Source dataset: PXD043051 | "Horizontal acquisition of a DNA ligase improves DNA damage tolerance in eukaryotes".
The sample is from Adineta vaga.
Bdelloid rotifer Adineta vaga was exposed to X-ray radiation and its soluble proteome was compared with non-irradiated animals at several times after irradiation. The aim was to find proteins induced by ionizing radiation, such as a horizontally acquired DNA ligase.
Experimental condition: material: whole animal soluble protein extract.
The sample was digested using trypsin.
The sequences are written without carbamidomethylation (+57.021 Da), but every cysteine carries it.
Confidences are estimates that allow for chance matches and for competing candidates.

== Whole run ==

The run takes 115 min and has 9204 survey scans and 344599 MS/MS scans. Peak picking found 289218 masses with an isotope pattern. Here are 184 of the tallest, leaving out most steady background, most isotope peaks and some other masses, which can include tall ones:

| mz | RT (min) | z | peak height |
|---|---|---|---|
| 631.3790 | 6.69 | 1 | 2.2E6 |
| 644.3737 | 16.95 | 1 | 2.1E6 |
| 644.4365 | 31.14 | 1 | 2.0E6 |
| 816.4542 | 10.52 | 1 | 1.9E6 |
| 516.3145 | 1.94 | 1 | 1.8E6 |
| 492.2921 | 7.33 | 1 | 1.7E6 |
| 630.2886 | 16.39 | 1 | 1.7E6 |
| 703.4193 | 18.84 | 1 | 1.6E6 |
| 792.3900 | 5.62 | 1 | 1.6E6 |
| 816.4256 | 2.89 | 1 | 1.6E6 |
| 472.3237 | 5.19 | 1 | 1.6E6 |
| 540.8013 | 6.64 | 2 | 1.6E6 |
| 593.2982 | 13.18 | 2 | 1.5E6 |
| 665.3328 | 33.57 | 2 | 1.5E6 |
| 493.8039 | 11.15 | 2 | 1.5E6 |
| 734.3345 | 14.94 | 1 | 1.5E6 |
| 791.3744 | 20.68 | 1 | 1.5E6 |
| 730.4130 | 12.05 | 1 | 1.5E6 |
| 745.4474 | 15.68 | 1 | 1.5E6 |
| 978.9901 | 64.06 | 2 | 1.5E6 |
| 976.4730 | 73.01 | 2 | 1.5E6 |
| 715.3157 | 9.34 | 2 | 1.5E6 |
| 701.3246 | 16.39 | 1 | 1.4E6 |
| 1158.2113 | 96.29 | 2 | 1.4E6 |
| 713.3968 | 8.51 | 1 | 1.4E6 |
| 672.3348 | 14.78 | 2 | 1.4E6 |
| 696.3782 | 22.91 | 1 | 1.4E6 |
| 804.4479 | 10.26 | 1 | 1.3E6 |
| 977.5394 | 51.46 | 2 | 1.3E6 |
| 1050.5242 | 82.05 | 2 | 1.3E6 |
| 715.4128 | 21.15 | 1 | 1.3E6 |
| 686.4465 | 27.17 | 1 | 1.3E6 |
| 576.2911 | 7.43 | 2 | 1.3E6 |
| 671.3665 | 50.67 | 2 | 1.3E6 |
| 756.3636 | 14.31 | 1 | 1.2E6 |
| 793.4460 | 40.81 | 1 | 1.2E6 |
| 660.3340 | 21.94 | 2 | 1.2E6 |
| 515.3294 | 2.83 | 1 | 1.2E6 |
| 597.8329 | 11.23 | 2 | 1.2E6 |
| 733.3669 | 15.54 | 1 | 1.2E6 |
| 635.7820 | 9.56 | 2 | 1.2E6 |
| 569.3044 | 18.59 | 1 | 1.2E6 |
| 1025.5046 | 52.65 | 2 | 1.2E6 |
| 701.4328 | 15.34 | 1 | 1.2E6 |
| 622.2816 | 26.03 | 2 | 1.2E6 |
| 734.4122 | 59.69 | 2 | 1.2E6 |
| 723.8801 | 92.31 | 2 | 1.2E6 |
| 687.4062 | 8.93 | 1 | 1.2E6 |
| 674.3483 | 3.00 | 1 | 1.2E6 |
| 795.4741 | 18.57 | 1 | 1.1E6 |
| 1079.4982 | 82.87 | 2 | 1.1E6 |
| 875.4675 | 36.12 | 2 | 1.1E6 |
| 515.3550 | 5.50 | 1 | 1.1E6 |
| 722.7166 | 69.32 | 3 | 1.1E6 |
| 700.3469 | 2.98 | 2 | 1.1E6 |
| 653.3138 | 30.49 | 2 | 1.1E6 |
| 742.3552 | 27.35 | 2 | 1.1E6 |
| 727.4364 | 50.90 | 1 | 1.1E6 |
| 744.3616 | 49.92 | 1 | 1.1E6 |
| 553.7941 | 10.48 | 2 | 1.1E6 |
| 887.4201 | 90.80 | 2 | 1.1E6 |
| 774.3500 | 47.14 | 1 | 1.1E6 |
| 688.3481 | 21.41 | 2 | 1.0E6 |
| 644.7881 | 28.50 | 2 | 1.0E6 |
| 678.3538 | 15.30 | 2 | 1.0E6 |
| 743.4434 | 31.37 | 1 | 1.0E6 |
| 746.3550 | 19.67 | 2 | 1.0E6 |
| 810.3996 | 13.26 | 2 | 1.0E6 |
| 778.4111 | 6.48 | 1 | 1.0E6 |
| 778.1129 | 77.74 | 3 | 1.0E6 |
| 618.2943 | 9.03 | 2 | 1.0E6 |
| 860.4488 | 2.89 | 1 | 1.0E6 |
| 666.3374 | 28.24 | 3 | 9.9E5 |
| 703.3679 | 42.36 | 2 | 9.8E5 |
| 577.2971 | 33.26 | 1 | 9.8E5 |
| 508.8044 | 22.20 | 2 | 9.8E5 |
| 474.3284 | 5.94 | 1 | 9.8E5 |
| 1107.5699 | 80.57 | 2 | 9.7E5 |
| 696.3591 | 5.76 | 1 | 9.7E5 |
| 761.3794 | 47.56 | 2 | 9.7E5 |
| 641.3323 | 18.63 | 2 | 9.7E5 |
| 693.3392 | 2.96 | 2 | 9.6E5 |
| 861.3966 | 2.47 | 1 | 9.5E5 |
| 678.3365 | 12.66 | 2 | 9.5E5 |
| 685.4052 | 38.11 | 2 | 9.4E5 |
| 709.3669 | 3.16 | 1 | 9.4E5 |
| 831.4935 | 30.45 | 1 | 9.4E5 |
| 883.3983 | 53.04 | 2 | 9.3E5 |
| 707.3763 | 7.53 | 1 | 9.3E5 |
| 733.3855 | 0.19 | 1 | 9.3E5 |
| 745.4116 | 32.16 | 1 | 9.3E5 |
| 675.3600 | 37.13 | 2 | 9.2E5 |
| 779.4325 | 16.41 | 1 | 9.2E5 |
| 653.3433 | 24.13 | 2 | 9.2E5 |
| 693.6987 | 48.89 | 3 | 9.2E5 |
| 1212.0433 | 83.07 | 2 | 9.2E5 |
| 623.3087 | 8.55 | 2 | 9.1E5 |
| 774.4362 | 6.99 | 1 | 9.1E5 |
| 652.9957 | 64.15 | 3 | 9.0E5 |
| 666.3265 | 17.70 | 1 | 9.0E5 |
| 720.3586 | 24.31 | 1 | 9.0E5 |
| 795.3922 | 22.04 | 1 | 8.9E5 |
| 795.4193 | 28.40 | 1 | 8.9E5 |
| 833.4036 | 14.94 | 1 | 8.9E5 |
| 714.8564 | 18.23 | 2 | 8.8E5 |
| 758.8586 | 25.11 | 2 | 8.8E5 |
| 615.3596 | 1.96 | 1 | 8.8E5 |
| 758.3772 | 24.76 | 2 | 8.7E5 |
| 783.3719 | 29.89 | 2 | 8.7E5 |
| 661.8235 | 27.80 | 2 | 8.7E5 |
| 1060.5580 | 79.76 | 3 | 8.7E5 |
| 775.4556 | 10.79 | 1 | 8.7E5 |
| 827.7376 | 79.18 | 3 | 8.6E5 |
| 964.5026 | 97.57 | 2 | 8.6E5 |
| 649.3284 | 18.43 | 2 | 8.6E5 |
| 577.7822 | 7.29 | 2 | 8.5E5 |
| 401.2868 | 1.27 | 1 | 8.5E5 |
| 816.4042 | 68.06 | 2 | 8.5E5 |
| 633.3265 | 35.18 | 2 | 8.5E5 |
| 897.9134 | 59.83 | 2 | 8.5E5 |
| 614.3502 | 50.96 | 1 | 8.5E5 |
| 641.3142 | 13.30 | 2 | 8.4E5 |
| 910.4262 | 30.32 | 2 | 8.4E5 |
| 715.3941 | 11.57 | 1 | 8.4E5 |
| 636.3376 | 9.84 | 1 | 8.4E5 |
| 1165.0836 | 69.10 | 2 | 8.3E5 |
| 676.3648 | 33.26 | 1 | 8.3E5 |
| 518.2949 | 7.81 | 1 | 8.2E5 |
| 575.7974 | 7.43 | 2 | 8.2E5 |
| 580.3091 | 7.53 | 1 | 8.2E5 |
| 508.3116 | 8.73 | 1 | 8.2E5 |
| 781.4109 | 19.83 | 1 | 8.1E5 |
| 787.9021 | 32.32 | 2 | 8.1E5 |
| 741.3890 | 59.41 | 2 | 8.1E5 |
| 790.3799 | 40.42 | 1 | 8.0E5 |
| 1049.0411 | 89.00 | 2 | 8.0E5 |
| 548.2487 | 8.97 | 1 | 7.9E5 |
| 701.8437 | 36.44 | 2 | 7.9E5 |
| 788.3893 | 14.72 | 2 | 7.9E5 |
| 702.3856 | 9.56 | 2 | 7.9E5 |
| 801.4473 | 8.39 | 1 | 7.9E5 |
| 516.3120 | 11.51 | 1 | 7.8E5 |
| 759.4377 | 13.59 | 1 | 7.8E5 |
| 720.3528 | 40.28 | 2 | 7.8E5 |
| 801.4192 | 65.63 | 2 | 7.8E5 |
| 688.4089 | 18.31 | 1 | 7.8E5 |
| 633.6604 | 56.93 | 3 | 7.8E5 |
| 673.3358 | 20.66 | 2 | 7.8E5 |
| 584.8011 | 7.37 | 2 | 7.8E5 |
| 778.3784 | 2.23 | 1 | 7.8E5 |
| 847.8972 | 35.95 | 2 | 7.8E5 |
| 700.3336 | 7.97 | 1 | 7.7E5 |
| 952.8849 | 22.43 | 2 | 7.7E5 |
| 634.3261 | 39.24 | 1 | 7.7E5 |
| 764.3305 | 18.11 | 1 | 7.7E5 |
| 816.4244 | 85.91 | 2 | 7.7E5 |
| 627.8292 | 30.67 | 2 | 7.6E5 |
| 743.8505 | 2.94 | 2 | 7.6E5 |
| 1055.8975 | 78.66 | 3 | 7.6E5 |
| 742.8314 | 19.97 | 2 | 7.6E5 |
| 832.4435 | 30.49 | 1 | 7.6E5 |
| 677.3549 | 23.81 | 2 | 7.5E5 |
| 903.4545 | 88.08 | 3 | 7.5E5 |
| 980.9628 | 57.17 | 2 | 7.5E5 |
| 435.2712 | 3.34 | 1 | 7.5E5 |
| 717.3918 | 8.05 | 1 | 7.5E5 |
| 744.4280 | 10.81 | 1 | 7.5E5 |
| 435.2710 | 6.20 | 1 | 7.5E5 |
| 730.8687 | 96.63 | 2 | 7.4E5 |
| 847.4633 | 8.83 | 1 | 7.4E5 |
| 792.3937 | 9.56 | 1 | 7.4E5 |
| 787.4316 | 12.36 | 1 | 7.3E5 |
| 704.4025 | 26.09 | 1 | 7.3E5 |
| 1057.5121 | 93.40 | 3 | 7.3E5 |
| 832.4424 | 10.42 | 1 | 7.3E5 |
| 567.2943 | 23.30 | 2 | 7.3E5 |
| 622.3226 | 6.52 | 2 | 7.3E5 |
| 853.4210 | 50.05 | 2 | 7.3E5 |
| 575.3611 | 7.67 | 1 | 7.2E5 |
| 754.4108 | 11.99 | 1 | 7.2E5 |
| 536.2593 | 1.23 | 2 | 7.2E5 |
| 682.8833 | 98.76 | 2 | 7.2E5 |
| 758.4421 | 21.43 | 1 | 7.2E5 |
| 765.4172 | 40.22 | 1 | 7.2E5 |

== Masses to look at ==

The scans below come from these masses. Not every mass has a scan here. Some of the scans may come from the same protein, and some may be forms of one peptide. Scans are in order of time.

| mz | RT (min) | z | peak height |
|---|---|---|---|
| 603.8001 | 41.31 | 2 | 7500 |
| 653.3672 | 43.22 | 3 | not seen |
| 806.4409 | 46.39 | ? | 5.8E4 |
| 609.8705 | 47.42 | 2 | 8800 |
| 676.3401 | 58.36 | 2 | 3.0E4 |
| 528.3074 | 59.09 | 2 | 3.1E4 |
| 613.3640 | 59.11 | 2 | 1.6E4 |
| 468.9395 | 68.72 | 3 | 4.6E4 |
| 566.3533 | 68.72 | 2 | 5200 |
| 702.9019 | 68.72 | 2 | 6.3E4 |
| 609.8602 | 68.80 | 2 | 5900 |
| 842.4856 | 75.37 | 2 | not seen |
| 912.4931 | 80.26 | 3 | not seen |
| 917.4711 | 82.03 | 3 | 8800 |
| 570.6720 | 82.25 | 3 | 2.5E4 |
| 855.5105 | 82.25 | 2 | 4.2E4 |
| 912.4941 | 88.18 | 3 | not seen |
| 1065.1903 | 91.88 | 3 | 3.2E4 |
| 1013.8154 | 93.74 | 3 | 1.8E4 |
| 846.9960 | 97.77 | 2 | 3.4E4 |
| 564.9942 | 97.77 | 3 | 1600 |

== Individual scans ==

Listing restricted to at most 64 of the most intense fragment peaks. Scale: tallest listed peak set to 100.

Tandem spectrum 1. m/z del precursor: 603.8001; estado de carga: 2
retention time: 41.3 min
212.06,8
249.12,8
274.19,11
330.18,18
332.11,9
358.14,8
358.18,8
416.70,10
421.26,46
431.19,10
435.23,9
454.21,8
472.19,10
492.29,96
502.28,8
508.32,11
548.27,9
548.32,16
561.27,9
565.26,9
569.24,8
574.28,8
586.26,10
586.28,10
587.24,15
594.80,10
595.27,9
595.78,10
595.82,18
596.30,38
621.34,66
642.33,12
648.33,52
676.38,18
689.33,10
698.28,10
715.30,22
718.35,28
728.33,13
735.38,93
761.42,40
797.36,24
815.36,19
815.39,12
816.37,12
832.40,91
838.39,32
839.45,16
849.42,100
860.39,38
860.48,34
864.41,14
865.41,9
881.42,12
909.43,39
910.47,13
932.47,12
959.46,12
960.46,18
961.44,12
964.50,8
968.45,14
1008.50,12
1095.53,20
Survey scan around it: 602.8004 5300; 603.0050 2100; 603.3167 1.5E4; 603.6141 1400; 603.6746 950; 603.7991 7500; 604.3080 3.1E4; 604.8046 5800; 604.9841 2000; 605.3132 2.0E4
Ranking:
1. (pyro)-EFVNNEAFVR [0.65]
2. something else [0.35]
Assignments:
a3: 330.18
internal NNE: 358.14
b3: 358.18
y7-NH3^2: 416.70
y3: 421.26
b4-H2O: 454.21
y4: 492.29
b5-NH3: 569.24
b5: 586.26
p-H2O^2: 594.80
y5: 621.34
b6-NH3: 698.28
b6: 715.30
y6-NH3: 718.35
y6: 735.38
y7-NH3: 832.40
y7: 849.42

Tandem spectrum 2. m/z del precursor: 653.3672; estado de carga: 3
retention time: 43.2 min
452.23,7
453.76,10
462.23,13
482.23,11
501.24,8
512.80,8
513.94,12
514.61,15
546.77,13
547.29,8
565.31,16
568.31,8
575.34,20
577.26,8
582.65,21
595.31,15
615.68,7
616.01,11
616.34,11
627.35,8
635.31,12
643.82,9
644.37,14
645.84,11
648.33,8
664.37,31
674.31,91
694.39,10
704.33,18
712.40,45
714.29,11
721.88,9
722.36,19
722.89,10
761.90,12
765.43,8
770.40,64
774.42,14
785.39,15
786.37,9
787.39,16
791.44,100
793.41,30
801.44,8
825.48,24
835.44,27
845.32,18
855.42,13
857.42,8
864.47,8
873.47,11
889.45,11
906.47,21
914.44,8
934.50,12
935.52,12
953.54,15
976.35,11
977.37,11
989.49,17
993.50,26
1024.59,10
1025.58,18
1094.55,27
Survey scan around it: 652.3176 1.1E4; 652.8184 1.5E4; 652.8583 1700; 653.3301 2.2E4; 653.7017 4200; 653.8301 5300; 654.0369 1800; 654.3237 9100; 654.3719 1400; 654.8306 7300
Ranking:
1. IVGSHAVNGVAQIHSDLLK [0.70]
2. IVGSHAVNGVAQLHSDLLK [0.30]
Assignments (first sequence):
y9^2: 512.80
b6: 565.31
y5: 575.34
y17^3: 582.65
b7: 664.37
y6-H2O: 694.39
y6: 712.40
b16^2: 793.41
y15^2: 801.44
y7: 825.48
b9: 835.44
y17-H2O^2: 864.47
y17^2: 873.47
b10: 934.50
y8-H2O: 935.52
y8: 953.54
y9: 1024.59

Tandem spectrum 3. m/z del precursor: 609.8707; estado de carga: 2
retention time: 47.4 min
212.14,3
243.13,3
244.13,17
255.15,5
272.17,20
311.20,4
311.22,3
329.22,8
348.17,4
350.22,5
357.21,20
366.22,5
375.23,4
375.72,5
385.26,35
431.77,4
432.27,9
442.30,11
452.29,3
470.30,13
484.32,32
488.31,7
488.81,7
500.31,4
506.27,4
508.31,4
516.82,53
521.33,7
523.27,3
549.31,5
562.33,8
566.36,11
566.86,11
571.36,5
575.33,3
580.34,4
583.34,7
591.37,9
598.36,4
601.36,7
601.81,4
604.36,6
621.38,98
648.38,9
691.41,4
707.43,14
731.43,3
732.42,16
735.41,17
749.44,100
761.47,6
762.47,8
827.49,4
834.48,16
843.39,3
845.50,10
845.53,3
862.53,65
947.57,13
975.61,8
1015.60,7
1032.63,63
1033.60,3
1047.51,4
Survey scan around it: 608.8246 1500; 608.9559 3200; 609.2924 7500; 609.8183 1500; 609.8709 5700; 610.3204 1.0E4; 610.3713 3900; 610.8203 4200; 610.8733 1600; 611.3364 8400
Ranking:
1. SVGLLQHVLPR [0.99]
Assignments:
b3: 244.13
y2-NH3: 255.15
y2: 272.17
y5^2: 311.20
a4: 329.22
internal HVL: 350.22
b4: 357.21
y6^2: 375.23
y3: 385.26
y7^2: 431.77
a5: 442.30
b5-H2O: 452.29
b5: 470.30
y4: 484.32
y8^2: 488.31
y8^2 iso1: 488.81
y9-NH3^2: 508.31
y9^2: 516.82
y10^2: 566.36
y10^2 iso1: 566.86
b6-H2O: 580.34
b6: 598.36
p-NH3^2: 601.36
y5-NH3: 604.36
y5: 621.38
a7: 707.43
y6-NH3: 732.42
b7: 735.41
y6: 749.44
b8: 834.48
y7-NH3: 845.50
y7: 862.53
b9: 947.57
y8: 975.61
y9-NH3: 1015.60
y9: 1032.63

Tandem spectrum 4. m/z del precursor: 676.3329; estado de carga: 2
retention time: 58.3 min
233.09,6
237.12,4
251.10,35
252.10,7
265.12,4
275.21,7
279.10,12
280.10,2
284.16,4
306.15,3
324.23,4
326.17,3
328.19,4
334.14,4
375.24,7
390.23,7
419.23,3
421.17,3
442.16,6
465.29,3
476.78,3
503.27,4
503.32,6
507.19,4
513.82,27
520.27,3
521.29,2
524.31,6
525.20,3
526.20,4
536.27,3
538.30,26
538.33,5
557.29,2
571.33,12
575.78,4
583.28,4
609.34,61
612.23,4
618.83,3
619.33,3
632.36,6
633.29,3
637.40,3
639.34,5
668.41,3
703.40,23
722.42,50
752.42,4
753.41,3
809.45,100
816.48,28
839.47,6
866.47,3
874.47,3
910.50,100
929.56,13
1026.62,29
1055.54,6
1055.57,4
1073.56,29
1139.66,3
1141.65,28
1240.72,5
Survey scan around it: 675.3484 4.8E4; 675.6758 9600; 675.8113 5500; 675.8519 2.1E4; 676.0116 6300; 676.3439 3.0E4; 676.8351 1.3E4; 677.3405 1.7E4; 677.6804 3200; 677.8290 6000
Ranking:
1. DYYLSTAYTVR [0.98]
Assignments:
a2: 251.10
b2: 279.10
y3: 375.24
b3: 442.16
y4: 538.30
y5: 609.34
y8: 910.50
y9: 1073.56

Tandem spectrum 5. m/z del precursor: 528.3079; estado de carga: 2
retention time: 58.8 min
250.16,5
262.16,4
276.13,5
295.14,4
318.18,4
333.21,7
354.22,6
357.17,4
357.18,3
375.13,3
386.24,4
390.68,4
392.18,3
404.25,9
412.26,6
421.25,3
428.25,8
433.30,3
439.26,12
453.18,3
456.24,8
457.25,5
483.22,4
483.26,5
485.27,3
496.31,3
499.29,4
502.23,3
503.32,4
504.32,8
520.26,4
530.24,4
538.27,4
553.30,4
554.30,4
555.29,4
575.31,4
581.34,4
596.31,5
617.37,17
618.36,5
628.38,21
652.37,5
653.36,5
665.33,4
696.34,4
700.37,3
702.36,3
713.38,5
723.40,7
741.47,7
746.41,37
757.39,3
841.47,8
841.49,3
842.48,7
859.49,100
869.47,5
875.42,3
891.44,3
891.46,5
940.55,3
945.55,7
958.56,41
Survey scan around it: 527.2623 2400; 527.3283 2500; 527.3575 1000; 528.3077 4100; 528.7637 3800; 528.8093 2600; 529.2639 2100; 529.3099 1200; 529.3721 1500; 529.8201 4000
Ranking:
1. PVLENVASVK [0.99]
Assignments:
y3: 333.21
y4-H2O: 386.24
y4: 404.25
b4-H2O: 421.25
b4: 439.26
y5: 503.32
b5: 553.30
y6: 617.37
b6: 652.37
b7: 723.40
y7: 746.41
y8-H2O: 841.49
y8: 859.49
y9-H2O: 940.55
y9: 958.56

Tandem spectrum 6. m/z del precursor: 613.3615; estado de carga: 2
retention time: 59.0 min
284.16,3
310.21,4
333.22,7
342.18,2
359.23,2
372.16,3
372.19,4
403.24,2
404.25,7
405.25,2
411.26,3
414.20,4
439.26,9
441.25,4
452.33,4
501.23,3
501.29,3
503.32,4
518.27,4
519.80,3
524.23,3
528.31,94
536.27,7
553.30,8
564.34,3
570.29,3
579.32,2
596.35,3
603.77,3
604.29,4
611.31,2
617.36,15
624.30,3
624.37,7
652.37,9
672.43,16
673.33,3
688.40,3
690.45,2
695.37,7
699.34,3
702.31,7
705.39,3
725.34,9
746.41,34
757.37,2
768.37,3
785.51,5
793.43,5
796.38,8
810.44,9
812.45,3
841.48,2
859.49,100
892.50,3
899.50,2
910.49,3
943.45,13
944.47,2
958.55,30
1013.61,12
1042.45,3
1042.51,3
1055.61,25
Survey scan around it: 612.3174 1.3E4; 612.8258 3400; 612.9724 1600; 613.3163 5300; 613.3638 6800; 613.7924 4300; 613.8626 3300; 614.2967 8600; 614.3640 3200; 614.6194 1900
Compared with scan 5, this peptide measures about 170.11 Da heavier. The two peak together, so the shorter may have broken off the longer in the ion source. Recurring here: scan 5's y3, y4, y5, y6, y7, y8 and y9.
Ranking:
1. GLPVLENVASVK [0.99]
Assignments:
internal LPV: 310.21
y3: 333.22
internal NVAS: 372.19
y4: 404.25
y5: 503.32
y10^2: 528.31
internal PVLEN: 553.30
y6: 617.36
internal PVLENV: 652.37
b7-H2O: 705.39
y7: 746.41
y8-H2O: 841.48
y8: 859.49
y9: 958.55
y10: 1055.61

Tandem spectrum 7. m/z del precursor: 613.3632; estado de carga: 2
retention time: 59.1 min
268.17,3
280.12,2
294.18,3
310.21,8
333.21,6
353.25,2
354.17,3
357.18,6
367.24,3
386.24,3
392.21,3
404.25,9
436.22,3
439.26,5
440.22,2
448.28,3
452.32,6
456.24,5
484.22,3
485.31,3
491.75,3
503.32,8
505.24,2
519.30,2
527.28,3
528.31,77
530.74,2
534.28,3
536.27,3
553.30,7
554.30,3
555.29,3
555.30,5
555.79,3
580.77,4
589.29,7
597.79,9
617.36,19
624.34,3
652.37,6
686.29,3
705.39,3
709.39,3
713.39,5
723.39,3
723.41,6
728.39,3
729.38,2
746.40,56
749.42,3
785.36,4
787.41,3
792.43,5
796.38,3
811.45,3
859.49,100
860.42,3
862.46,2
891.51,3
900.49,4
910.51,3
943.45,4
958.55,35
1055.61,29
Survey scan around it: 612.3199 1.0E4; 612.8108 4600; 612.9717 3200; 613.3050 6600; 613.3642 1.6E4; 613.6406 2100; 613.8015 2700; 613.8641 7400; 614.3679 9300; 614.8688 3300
Same precursor as scan 6 and at about the same time. Shared peaks include that scan's y4, y5, y6, y7, y8, y9, y10 and y10^2.
Ranking:
1. GLPVLENVASVK [0.99]
Assignments:
b3: 268.17
internal LPV: 310.21
y3: 333.21
internal LEN: 357.18
b4: 367.24
y4-H2O: 386.24
y4: 404.25
internal PVLE: 439.26
internal VLEN: 456.24
y5-H2O: 485.31
y5: 503.32
y10-H2O^2: 519.30
y10^2: 528.31
internal PVLEN: 553.30
y6: 617.36
internal PVLENV: 652.37
b7-H2O: 705.39
b7: 723.41
y7-H2O: 728.39
y7-NH3: 729.38
y7: 746.40
y8: 859.49
y9: 958.55
y10: 1055.61

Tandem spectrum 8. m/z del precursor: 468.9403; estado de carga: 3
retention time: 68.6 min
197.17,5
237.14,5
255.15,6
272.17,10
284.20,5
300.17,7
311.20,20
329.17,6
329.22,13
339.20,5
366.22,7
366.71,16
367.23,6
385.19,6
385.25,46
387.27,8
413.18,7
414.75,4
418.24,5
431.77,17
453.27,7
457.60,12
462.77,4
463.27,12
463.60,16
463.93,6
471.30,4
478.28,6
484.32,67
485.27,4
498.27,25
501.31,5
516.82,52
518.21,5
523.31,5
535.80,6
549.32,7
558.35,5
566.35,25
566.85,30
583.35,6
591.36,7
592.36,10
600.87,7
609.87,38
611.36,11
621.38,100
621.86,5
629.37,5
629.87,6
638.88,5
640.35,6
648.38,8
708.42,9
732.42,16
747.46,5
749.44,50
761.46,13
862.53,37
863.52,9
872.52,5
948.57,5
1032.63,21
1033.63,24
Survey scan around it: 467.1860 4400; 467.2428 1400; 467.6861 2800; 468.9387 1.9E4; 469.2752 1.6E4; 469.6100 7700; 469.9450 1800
Compared with scan 3, the neutral mass is about 186.07 Da heavier. The peaks in common include that scan's y5, y5^2, y6, y7, y7^2, y9, y9^2 and y10^2.
Ranking:
1. WSVGLLQHVLPR [0.99]
Assignments:
y2-NH3: 255.15
y2: 272.17
internal GLL: 284.20
y5^2: 311.20
y6-NH3^2: 366.71
y3: 385.25
y7^2: 431.77
p-NH3^3: 463.27
p-NH3^3 iso1: 463.60
internal LQHV: 478.28
y4: 484.32
y9^2: 516.82
y10^2: 566.35
y10^2 iso1: 566.85
y11-H2O^2: 600.87
y11^2: 609.87
y5: 621.38
y6-NH3: 732.42
y6: 749.44
y7: 862.53
y9: 1032.63
y9 iso1: 1033.63

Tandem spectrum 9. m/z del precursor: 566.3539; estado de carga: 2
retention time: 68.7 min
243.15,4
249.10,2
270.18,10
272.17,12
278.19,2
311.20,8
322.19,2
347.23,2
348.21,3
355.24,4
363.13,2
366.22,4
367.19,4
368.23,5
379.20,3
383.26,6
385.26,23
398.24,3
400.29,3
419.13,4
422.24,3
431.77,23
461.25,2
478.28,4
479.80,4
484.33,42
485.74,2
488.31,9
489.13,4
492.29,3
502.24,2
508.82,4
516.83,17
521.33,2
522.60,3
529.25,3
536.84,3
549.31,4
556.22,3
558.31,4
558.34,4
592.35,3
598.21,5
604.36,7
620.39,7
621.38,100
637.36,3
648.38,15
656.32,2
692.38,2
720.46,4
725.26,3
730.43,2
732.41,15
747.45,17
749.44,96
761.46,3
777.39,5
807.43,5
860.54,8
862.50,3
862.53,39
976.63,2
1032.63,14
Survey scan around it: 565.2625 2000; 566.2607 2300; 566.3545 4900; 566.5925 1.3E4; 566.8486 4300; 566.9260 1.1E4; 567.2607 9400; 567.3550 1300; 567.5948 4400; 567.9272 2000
Against scan 3, this peptide measures about 87.03 Da lighter. Shared peaks include that scan's y5, y5^2, y6, y7, y7^2, y8^2, y9 and y9^2. Moved by the same mass: that scan's b4 to 270.18 (b3 here), b5 to 383.26 (b4 here), b7 to 648.38 (b6 here), b8 to 747.45 (b7 here), b9 to 860.54 (b8 here).
Ranking:
1. VGLLQHVLPR [0.99]
Assignments:
b3: 270.18
y2: 272.17
y5^2: 311.20
internal LLQ: 355.24
y3-NH3: 368.23
b4: 383.26
y3: 385.26
y7^2: 431.77
internal LQHV: 478.28
y8-NH3^2: 479.80
y4: 484.33
y8^2: 488.31
y9^2: 516.83
y5-NH3: 604.36
a6: 620.39
y5: 621.38
b6: 648.38
b7-NH3: 730.43
y6-NH3: 732.41
b7: 747.45
y6: 749.44
b8: 860.54
y7: 862.53
y9: 1032.63

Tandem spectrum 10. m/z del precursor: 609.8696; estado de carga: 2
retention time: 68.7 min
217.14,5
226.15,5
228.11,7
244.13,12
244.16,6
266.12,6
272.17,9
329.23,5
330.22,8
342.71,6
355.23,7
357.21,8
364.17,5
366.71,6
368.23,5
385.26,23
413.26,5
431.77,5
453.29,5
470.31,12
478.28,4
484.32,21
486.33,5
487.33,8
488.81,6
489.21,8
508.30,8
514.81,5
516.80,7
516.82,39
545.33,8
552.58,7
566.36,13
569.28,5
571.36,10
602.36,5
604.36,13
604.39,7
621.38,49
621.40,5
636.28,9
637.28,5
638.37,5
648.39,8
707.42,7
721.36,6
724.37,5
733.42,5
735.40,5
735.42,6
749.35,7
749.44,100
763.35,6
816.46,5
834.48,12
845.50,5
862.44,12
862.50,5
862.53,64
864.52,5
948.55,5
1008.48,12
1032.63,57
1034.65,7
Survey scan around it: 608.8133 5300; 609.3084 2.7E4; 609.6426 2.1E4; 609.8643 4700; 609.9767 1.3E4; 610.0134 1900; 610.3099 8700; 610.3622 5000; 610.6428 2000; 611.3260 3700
Same precursor as scan 3, but 21 min later. Recurring here: that scan's y4, y5, y6, y7, y7^2, y9, y9^2 and y10^2.
Ranking:
1. SVGLLQHVLPR [0.99]
Assignments:
b3: 244.13
y2: 272.17
internal LLQ: 355.23
b4: 357.21
y6-NH3^2: 366.71
y3-NH3: 368.23
y3: 385.26
y7^2: 431.77
internal LQHV: 478.28
y4: 484.32
y9-NH3^2: 508.30
y9^2: 516.82
y10^2: 566.36
y5-NH3: 604.36
y5: 621.38
b7: 735.42
y6: 749.44
b8: 834.48
y7-NH3: 845.50
y7: 862.53
y9: 1032.63

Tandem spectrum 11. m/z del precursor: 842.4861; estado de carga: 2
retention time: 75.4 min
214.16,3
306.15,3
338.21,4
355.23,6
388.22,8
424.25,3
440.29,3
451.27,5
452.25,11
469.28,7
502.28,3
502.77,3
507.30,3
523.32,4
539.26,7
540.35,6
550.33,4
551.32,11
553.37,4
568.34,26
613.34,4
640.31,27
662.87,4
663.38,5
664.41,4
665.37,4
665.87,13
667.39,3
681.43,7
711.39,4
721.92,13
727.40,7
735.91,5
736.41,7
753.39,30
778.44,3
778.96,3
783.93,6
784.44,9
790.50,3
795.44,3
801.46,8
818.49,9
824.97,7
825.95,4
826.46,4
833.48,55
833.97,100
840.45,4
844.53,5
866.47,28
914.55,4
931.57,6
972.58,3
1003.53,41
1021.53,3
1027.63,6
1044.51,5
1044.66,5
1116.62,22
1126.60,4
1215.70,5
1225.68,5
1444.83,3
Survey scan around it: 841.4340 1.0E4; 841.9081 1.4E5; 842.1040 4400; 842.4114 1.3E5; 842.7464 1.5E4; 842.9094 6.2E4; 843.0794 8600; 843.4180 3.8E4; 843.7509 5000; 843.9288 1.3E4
Ranking: no confident match

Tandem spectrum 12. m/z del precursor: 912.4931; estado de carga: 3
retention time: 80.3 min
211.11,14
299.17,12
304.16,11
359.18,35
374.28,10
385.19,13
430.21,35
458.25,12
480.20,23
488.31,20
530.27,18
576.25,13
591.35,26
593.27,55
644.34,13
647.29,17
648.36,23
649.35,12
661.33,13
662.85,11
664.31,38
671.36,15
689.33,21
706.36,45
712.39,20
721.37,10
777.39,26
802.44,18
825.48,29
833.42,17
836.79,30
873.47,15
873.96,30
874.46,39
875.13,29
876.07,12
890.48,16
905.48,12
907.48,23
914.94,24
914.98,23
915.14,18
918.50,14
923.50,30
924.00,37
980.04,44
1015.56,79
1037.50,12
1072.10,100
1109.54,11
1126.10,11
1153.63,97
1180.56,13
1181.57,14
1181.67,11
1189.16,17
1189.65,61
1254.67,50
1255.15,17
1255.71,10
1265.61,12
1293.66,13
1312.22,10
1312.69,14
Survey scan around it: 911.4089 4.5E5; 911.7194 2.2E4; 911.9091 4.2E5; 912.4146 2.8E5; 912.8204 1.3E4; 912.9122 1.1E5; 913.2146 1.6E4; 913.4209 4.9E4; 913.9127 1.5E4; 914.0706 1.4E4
Ranking:
1. INMAYLAIVGSHAVN(deam)GVAQIHSDLLK [0.45]
2. INMAYLAIVGSHAVNGVAQ(deam)IHSDLLK [0.30]
3. something else [0.25]
Assignments (first sequence):
b2-NH3: 211.11
internal VAQ: 299.17
b3: 359.18
b4: 430.21
y4: 488.31
b5-NH3: 576.25
b5: 593.27
b13^2: 671.36
b6-NH3: 689.33
b6: 706.36
y6: 712.39
b7: 777.39
y7: 825.48
y24^3: 836.79
y17^2: 873.96
y17^2 iso1: 874.46
b8: 890.48
y18-NH3^2: 914.98
y18^2: 923.50
y18^2 iso1: 924.00
y19^2: 980.04
y20^2: 1015.56
y21^2: 1072.10
y22^2: 1153.63
y23^2: 1189.16
y24^2: 1254.67

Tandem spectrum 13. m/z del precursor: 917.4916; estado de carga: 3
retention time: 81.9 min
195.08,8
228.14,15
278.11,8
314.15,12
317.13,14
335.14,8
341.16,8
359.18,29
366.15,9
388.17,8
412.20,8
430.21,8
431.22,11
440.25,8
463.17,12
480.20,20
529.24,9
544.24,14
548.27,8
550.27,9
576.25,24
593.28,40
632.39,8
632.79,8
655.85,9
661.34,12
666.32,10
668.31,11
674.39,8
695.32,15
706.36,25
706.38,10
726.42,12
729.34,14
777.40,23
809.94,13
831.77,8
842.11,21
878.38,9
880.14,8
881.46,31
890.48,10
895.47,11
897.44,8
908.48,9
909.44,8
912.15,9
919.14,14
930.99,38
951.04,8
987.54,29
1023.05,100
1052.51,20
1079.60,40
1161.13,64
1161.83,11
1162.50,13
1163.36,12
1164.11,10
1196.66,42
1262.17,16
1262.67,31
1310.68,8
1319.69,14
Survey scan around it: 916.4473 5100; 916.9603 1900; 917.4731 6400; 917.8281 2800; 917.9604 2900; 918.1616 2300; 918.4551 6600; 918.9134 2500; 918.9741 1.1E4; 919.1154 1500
Ranking: no confident match

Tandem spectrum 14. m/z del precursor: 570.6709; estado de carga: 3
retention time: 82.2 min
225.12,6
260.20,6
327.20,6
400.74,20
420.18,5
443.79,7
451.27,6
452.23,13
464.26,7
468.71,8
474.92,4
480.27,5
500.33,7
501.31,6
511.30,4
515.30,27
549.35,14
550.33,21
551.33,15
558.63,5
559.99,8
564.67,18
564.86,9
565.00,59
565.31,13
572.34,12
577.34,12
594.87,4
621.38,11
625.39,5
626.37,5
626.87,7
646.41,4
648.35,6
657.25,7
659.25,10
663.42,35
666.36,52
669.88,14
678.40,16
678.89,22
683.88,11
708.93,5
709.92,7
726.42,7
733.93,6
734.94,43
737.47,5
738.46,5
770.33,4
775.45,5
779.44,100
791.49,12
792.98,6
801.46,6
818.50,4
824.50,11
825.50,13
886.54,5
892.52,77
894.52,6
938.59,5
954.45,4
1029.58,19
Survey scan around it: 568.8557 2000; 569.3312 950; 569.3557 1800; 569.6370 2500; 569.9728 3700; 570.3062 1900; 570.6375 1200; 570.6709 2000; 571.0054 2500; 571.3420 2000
Ranking:
1. QLLNVLHIITLYNR [0.99]
Assignments:
b2-NH3: 225.12
b7-H2O^2: 400.74
b4-H2O: 451.27
y3: 452.23
internal NVLH: 464.26
y8^2: 515.30
b5-H2O: 550.33
b5-NH3: 551.33
p-H2O^3: 564.67
p-NH3^3: 565.00
y4: 565.31
y10^2: 621.38
y5-H2O: 648.35
b6-H2O: 663.42
y5: 666.36
y11-NH3^2: 669.88
y11^2: 678.40
y11^2 iso1: 678.89
y12-NH3^2: 726.42
y12^2: 734.94
y6: 779.44
y13^2: 791.49
b7-NH3: 801.46
b7: 818.50
y7: 892.52
y8: 1029.58

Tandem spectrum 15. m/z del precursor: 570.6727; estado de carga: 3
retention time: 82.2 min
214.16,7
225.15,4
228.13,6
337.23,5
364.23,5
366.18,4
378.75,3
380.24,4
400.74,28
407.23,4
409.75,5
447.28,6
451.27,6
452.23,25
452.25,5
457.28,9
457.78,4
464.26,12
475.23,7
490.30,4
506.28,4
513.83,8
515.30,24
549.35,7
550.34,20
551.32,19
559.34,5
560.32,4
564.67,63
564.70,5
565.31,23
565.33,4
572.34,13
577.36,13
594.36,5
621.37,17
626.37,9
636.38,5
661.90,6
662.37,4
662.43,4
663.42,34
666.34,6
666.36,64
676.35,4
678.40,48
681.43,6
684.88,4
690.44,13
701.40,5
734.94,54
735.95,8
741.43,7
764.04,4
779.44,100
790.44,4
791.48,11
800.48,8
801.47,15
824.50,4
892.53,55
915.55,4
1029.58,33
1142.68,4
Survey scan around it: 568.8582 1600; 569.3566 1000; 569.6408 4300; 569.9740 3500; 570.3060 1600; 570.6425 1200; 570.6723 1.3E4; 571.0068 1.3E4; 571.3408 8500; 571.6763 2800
Same precursor as scan 14 and at about the same time. Recurring here: scan 14's y6, y7, y8, y8^2, y10^2, y11^2, y12^2 and y13^2.
Ranking:
1. QLLNVLHIITLYNR [0.99]
Assignments:
a2: 214.16
internal LN: 228.13
b3-H2O: 337.23
internal LHI: 364.23
b7-H2O^2: 400.74
b7^2: 409.75
b4-H2O: 451.27
y3: 452.23
b4-NH3: 452.25
b8-H2O^2: 457.28
b8-NH3^2: 457.78
internal NVLH: 464.26
b9-H2O^2: 513.83
y8^2: 515.30
b5-H2O: 550.34
b5-NH3: 551.32
p-H2O^3: 564.67
y4: 565.31
y10^2: 621.37
b6-H2O: 663.42
y5: 666.36
y11^2: 678.40
b6: 681.43
y12^2: 734.94
y6: 779.44
y13^2: 791.48
b7-H2O: 800.48
y7: 892.53
y8: 1029.58
y9: 1142.68

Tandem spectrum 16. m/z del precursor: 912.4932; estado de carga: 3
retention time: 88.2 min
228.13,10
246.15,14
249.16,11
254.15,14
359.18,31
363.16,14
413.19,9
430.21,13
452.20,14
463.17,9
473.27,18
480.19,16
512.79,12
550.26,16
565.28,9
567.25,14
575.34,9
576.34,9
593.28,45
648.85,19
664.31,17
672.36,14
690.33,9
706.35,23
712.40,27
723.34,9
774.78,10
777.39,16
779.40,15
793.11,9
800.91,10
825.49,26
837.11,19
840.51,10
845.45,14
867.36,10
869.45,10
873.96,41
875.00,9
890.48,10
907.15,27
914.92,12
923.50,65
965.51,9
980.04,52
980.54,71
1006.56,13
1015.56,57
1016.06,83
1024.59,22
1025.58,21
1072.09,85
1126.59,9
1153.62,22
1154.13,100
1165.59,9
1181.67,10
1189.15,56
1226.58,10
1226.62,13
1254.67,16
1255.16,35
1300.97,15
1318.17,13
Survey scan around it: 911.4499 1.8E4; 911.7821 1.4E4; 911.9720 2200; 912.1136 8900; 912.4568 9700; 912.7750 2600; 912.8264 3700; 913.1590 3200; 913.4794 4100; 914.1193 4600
Ranking:
1. INMAYLAIVGSHAVN(deam)GVAQIHSDLLK [0.95]
Assignments:
b2: 228.13
b3: 359.18
b4-NH3: 413.19
b4: 430.21
internal NMAY: 480.19
y9^2: 512.79
a5: 565.28
y5: 575.34
b5: 593.28
b6: 706.35
y6: 712.40
b7: 777.39
y7: 825.49
y16^2: 845.45
y17^2: 873.96
b8: 890.48
y18^2: 923.50
y19^2: 980.04
y19^2 iso1: 980.54
y9-H2O: 1006.56
y20^2: 1015.56
y20^2 iso1: 1016.06
y9: 1024.59
y21^2: 1072.09
y22^2: 1153.62
y23^2: 1189.15
y24^2: 1254.67
y24^2 iso1: 1255.16

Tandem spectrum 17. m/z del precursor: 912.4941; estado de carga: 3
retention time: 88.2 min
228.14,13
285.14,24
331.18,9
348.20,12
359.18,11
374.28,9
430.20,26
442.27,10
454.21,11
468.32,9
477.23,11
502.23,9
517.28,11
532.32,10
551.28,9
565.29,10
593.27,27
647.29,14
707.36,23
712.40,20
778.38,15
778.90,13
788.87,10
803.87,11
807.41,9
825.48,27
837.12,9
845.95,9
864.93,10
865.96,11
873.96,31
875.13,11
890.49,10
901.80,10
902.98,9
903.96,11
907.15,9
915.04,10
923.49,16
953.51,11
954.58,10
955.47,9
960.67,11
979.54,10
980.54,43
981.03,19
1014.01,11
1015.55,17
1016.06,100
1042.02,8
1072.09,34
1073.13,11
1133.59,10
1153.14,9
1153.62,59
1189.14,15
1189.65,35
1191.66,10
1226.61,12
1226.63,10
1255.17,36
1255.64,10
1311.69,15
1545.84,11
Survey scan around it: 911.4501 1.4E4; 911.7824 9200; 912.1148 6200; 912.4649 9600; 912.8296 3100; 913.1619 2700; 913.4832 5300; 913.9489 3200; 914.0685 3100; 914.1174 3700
The same precursor as scan 16 and at about the same time. Shared peaks include that scan's y6, y7, y17^2, y18^2, y20^2, y21^2, y22^2 and y23^2.
Ranking:
1. INMAYLAIVGSHAVN(deam)GVAQIHSDLLK [0.80]
2. INMAYLAIVGSHAVNGVAQ(deam)IHSDLLK [0.10]
Assignments (first sequence):
a3: 331.18
b3: 359.18
b4: 430.20
b5: 593.27
y6: 712.40
y7: 825.48
y17^2: 873.96
b8: 890.49
y18^2: 923.49
y20^2: 1015.55
y21^2: 1072.09
b11: 1133.59
y22^2: 1153.62
y23^2: 1189.14
y23^2 iso1: 1189.65
y25^2: 1311.69

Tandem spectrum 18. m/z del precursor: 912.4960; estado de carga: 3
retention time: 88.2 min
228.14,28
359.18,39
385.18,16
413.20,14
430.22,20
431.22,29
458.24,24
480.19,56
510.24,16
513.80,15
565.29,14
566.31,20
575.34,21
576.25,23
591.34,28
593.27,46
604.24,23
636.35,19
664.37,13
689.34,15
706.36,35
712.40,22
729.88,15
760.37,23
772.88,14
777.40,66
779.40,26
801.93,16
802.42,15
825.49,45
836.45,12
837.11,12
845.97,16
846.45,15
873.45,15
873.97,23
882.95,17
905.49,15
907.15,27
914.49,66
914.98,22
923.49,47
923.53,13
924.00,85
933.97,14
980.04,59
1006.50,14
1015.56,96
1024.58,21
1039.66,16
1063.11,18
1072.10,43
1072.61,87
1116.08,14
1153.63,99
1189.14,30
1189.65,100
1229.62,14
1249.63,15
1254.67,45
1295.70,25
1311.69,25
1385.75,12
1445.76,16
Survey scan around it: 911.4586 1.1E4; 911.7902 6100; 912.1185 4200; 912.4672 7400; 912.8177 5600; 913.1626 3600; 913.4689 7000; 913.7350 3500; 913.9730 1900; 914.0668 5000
Same precursor as scan 16 and at about the same time. Recurring here: that scan's y17^2, y18^2, y19^2, y20^2, y21^2, y22^2, y23^2 and y24^2.
Ranking:
1. INMAYLAIVGSHAVN(deam)GVAQIHSDLLK [0.90]
Assignments:
b2: 228.14
b3: 359.18
b4: 430.22
internal NMAY: 480.19
y5: 575.34
b5-NH3: 576.25
b5: 593.27
b6-NH3: 689.34
b6: 706.36
y6: 712.40
b7-NH3: 760.37
b7: 777.40
y15^2: 801.93
y7: 825.49
y16-H2O^2: 836.45
b8-NH3: 873.45
y17^2: 873.97
b18-H2O^2: 882.95
y18-H2O^2: 914.49
y18-NH3^2: 914.98
y18^2: 923.49
y18^2 iso1: 924.00
y19^2: 980.04
y20^2: 1015.56
y9: 1024.58
y21-H2O^2: 1063.11
y21^2: 1072.10
y21^2 iso1: 1072.61
b22-NH3^2: 1116.08
y22^2: 1153.63
y23^2: 1189.14
b24-H2O^2: 1229.62
y24^2: 1254.67
y12: 1295.70
y25^2: 1311.69

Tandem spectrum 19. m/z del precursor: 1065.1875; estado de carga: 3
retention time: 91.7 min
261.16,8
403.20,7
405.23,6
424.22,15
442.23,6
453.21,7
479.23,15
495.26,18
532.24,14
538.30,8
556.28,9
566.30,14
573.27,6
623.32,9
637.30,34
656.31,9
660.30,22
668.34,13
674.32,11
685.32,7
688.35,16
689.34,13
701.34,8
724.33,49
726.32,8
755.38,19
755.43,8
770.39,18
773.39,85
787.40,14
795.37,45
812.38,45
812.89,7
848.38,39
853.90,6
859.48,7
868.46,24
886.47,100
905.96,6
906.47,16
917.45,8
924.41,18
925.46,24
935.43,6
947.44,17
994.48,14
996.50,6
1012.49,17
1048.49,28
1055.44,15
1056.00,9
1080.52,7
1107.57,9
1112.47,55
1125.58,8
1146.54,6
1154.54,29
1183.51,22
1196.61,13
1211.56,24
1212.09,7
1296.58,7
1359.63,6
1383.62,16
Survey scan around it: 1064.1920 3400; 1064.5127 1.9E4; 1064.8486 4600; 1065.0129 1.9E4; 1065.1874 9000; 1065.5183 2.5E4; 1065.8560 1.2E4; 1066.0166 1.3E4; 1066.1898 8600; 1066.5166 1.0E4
Ranking:
1. VTMAEQIIPAADLSEQISLAGMEASGTSNMK [0.99]
Assignments:
b4: 403.20
internal AEQI: 442.23
y4: 479.23
b5: 532.24
y6: 637.30
b6: 660.30
y7: 724.33
b7-H2O: 755.38
b7: 773.39
y8: 795.37
y16^2: 812.89
b8-H2O: 868.46
b8: 886.47
y9: 924.41
y10: 1055.44
y11: 1112.47
y23^2: 1154.54
y12: 1183.51
y14: 1383.62

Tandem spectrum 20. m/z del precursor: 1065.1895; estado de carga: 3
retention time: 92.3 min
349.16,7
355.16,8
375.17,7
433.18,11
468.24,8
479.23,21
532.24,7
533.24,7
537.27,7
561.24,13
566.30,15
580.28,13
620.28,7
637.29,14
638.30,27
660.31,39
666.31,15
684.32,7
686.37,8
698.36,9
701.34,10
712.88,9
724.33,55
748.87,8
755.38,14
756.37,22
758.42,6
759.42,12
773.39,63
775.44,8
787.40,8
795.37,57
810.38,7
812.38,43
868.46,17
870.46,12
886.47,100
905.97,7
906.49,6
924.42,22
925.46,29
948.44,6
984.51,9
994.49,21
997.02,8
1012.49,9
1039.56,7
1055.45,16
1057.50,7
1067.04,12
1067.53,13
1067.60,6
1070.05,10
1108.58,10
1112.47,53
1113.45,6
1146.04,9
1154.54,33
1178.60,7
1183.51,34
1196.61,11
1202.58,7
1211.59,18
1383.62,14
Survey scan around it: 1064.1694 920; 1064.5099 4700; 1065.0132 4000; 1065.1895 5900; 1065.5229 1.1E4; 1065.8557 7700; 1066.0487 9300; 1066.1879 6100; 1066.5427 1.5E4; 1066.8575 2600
Same precursor as scan 19. Shared peaks include that scan's y7, y8, y9, y10, y11, y12, y14 and y23^2.
Ranking:
1. VTMAEQIIPAADLSEQISLAGMEASGTSNMK [0.99]
Assignments:
internal PAAD: 355.16
y3-NH3: 375.17
internal TMAE: 433.18
y4: 479.23
b5: 532.24
y5: 580.28
y6-NH3: 620.28
y6: 637.29
b6: 660.31
y7: 724.33
y15^2: 748.87
b7-H2O: 755.38
b7: 773.39
y8: 795.37
b8-H2O: 868.46
b8: 886.47
y9: 924.42
y10: 1055.45
b11-NH3: 1108.58
y11: 1112.47
y23-NH3^2: 1146.04
y23^2: 1154.54
y12: 1183.51
y24-NH3^2: 1202.58
y14: 1383.62

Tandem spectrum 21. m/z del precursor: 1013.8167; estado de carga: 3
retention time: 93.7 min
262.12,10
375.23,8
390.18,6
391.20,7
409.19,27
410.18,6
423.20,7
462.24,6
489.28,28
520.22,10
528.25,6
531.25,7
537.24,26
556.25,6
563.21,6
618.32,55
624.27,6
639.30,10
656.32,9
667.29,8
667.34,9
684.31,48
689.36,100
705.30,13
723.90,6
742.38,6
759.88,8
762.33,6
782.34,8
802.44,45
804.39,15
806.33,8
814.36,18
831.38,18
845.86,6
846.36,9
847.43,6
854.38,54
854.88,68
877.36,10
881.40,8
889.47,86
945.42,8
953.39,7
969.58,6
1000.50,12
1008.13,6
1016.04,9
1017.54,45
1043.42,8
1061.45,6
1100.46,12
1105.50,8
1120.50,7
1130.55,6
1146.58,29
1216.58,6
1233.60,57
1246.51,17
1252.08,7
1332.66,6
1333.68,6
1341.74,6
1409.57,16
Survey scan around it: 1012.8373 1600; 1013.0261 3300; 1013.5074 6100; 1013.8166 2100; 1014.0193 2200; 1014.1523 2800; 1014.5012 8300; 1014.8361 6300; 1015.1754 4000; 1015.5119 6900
Ranking:
1. FNFQFFNDGEYLNAVSEQSLAENVTR [0.99]
Assignments:
b2: 262.12
y3: 375.23
internal NFQ: 390.18
internal YLN: 391.20
b3: 409.19
internal FQF: 423.20
internal YLNA: 462.24
y4: 489.28
b4-NH3: 520.22
b4: 537.24
y5: 618.32
a5: 656.32
b5-NH3: 667.29
b5: 684.31
y6: 689.36
y7: 802.44
b6-NH3: 814.36
b6: 831.38
y8: 889.47
b7: 945.42
y9-NH3: 1000.50
p-NH3^3: 1008.13
y9: 1017.54
b8-NH3: 1043.42
b9-NH3: 1100.46
y10: 1146.58
y11-NH3: 1216.58
y11: 1233.60
b10: 1246.51
y22^2: 1252.08
y12: 1332.66
y12 iso1: 1333.68
b11: 1409.57

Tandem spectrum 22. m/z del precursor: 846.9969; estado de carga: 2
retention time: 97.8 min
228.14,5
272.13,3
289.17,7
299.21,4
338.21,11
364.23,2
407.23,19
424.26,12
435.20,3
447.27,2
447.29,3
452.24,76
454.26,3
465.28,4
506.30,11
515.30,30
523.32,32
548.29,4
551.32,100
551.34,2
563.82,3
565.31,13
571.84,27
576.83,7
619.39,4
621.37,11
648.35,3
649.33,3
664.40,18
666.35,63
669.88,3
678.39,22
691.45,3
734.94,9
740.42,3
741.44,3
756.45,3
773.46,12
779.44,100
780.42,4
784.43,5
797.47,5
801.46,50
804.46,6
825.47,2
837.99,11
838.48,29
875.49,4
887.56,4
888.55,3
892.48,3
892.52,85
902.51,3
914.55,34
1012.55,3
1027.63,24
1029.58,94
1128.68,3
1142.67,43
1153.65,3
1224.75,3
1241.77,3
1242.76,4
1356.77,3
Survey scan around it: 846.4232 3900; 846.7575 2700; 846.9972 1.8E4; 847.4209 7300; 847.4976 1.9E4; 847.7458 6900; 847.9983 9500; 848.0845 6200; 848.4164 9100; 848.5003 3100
Compared with scan 14, the neutral mass is about 17.01 Da lighter. Shared peaks include that scan's y4, y5, y6, y7, y8, y8^2, y11^2 and y12^2.
Ranking:
1. (pyro)-QLLNVLHIITLYNR [0.99]
Assignments:
y2-NH3: 272.13
y2: 289.17
b3: 338.21
internal LHI: 364.23
a4: 424.26
y3-NH3: 435.20
b4: 452.24
internal HIIT: 465.28
y8^2: 515.30
a5: 523.32
y4-NH3: 548.29
b5: 551.32
y4: 565.31
y9^2: 571.84
y5-H2O: 648.35
y5-NH3: 649.33
b6: 664.40
y5: 666.35
y11-NH3^2: 669.88
y11^2: 678.39
y12^2: 734.94
a7: 773.46
y6: 779.44
b7-NH3: 784.43
b7: 801.46
p-H2O^2: 837.99
p-NH3^2: 838.48
y7-NH3: 875.49
y7: 892.52
b8: 914.55
y8-NH3: 1012.55
b9: 1027.63
y8: 1029.58
b10: 1128.68
y9: 1142.67
b11-NH3: 1224.75
b11: 1241.77

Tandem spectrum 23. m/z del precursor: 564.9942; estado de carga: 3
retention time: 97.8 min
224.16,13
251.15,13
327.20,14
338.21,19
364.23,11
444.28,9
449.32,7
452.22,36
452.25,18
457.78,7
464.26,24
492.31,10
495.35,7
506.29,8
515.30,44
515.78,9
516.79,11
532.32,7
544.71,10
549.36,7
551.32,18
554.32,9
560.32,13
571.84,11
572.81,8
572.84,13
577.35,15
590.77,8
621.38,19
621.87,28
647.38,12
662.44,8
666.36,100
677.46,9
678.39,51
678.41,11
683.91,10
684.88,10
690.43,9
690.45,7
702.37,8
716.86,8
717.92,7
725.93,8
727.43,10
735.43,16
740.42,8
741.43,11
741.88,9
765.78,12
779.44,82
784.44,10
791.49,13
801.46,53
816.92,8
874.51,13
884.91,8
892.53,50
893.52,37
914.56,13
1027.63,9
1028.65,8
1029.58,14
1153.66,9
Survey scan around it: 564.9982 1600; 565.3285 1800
Same neutral mass as scan 22, in a different charge state and at about the same time. Shared peaks include scan 22's b9, y5, y6, y7, y8, y8^2, y9^2 and y11^2.
Ranking:
1. (pyro)-QLLNVLHIITLYNR [0.90]
Assignments:
internal LH: 251.15
internal LNV: 327.20
b3: 338.21
internal LHI: 364.23
y3: 452.22
b4: 452.25
b8^2: 457.78
internal NVLH: 464.26
y8-H2O^2: 506.29
y8^2: 515.30
b5: 551.32
y9^2: 571.84
b11^2: 621.38
b6-NH3: 647.38
y5: 666.36
y11^2: 678.39
y12-H2O^2: 725.93
y6: 779.44
b7-NH3: 784.44
y13^2: 791.49
b7: 801.46
y7-H2O: 874.51
y7: 892.53
b8: 914.56
b9: 1027.63
y8: 1029.58

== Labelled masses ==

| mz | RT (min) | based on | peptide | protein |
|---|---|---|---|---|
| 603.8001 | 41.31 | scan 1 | (pyro)-EFVNNEAFVR (uncertain) | a variant or close relative of Alpha-1,4 glucan phosphorylase (A0A814AX13), if the peptide is right |
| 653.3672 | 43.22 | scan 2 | IVGSHAVNGVAQIHSDLLK (I or L uncertain) | a variant or close relative of Alpha-1,4 glucan phosphorylase (A0A814AX13) |
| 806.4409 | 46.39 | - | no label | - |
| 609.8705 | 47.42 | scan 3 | SVGLLQHVLPR | a variant or close relative of Alpha-1,4 glucan phosphorylase (A0A814AX13) |
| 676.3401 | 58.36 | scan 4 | DYYLSTAYTVR | a variant or close relative of Alpha-1,4 glucan phosphorylase (A0A814AX13) |
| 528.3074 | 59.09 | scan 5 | PVLENVASVK | a variant or close relative of Alpha-1,4 glucan phosphorylase (A0A814AX13) |
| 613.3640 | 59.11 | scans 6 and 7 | GLPVLENVASVK | a variant or close relative of Alpha-1,4 glucan phosphorylase (A0A814AX13) |
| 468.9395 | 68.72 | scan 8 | WSVGLLQHVLPR | a variant or close relative of Alpha-1,4 glucan phosphorylase (A0A814AX13) |
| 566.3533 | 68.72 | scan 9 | VGLLQHVLPR | a variant or close relative of Alpha-1,4 glucan phosphorylase (A0A814AX13) |
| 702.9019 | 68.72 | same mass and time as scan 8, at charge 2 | WSVGLLQHVLPR | a variant or close relative of Alpha-1,4 glucan phosphorylase (A0A814AX13) |
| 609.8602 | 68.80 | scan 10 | SVGLLQHVLPR | a variant or close relative of Alpha-1,4 glucan phosphorylase (A0A814AX13) |
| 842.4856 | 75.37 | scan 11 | no label | - |
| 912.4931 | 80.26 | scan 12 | INMAYLAIVGSHAVN(deam)GVAQIHSDLLK (only a guess) | a variant or close relative of Alpha-1,4 glucan phosphorylase (A0A814AX13), if the peptide is right |
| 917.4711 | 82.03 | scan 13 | no label | - |
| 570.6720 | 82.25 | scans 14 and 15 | QLLNVLHIITLYNR | a variant or close relative of Alpha-1,4 glucan phosphorylase (A0A814AX13) |
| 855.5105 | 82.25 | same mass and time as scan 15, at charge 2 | QLLNVLHIITLYNR | a variant or close relative of Alpha-1,4 glucan phosphorylase (A0A814AX13) |
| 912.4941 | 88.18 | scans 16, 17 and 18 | INMAYLAIVGSHAVN(deam)GVAQIHSDLLK | a variant or close relative of Alpha-1,4 glucan phosphorylase (A0A814AX13) |
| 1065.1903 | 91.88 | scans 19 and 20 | VTMAEQIIPAADLSEQISLAGMEASGTSNMK | a variant or close relative of Alpha-1,4 glucan phosphorylase (A0A814AX13) |
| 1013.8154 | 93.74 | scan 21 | FNFQFFNDGEYLNAVSEQSLAENVTR | a variant or close relative of Alpha-1,4 glucan phosphorylase (A0A814AX13) |
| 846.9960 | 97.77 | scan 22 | (pyro)-QLLNVLHIITLYNR | a variant or close relative of Alpha-1,4 glucan phosphorylase (A0A814AX13) |
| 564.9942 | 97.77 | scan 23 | (pyro)-QLLNVLHIITLYNR | a variant or close relative of Alpha-1,4 glucan phosphorylase (A0A814AX13) |

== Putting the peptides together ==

- Scans 2, 3, 4, 5, 6, 7, 8, 9, 10, 14, 15, 16, 17, 18, 19, 20, 21, 22 and 23: 11 peptides of Alpha-1,4 glucan phosphorylase (EDS130_LOCUS19911, A0A814AX13, Adineta ricciae) or of its close relatives. Scans 1 and 12 may belong here too.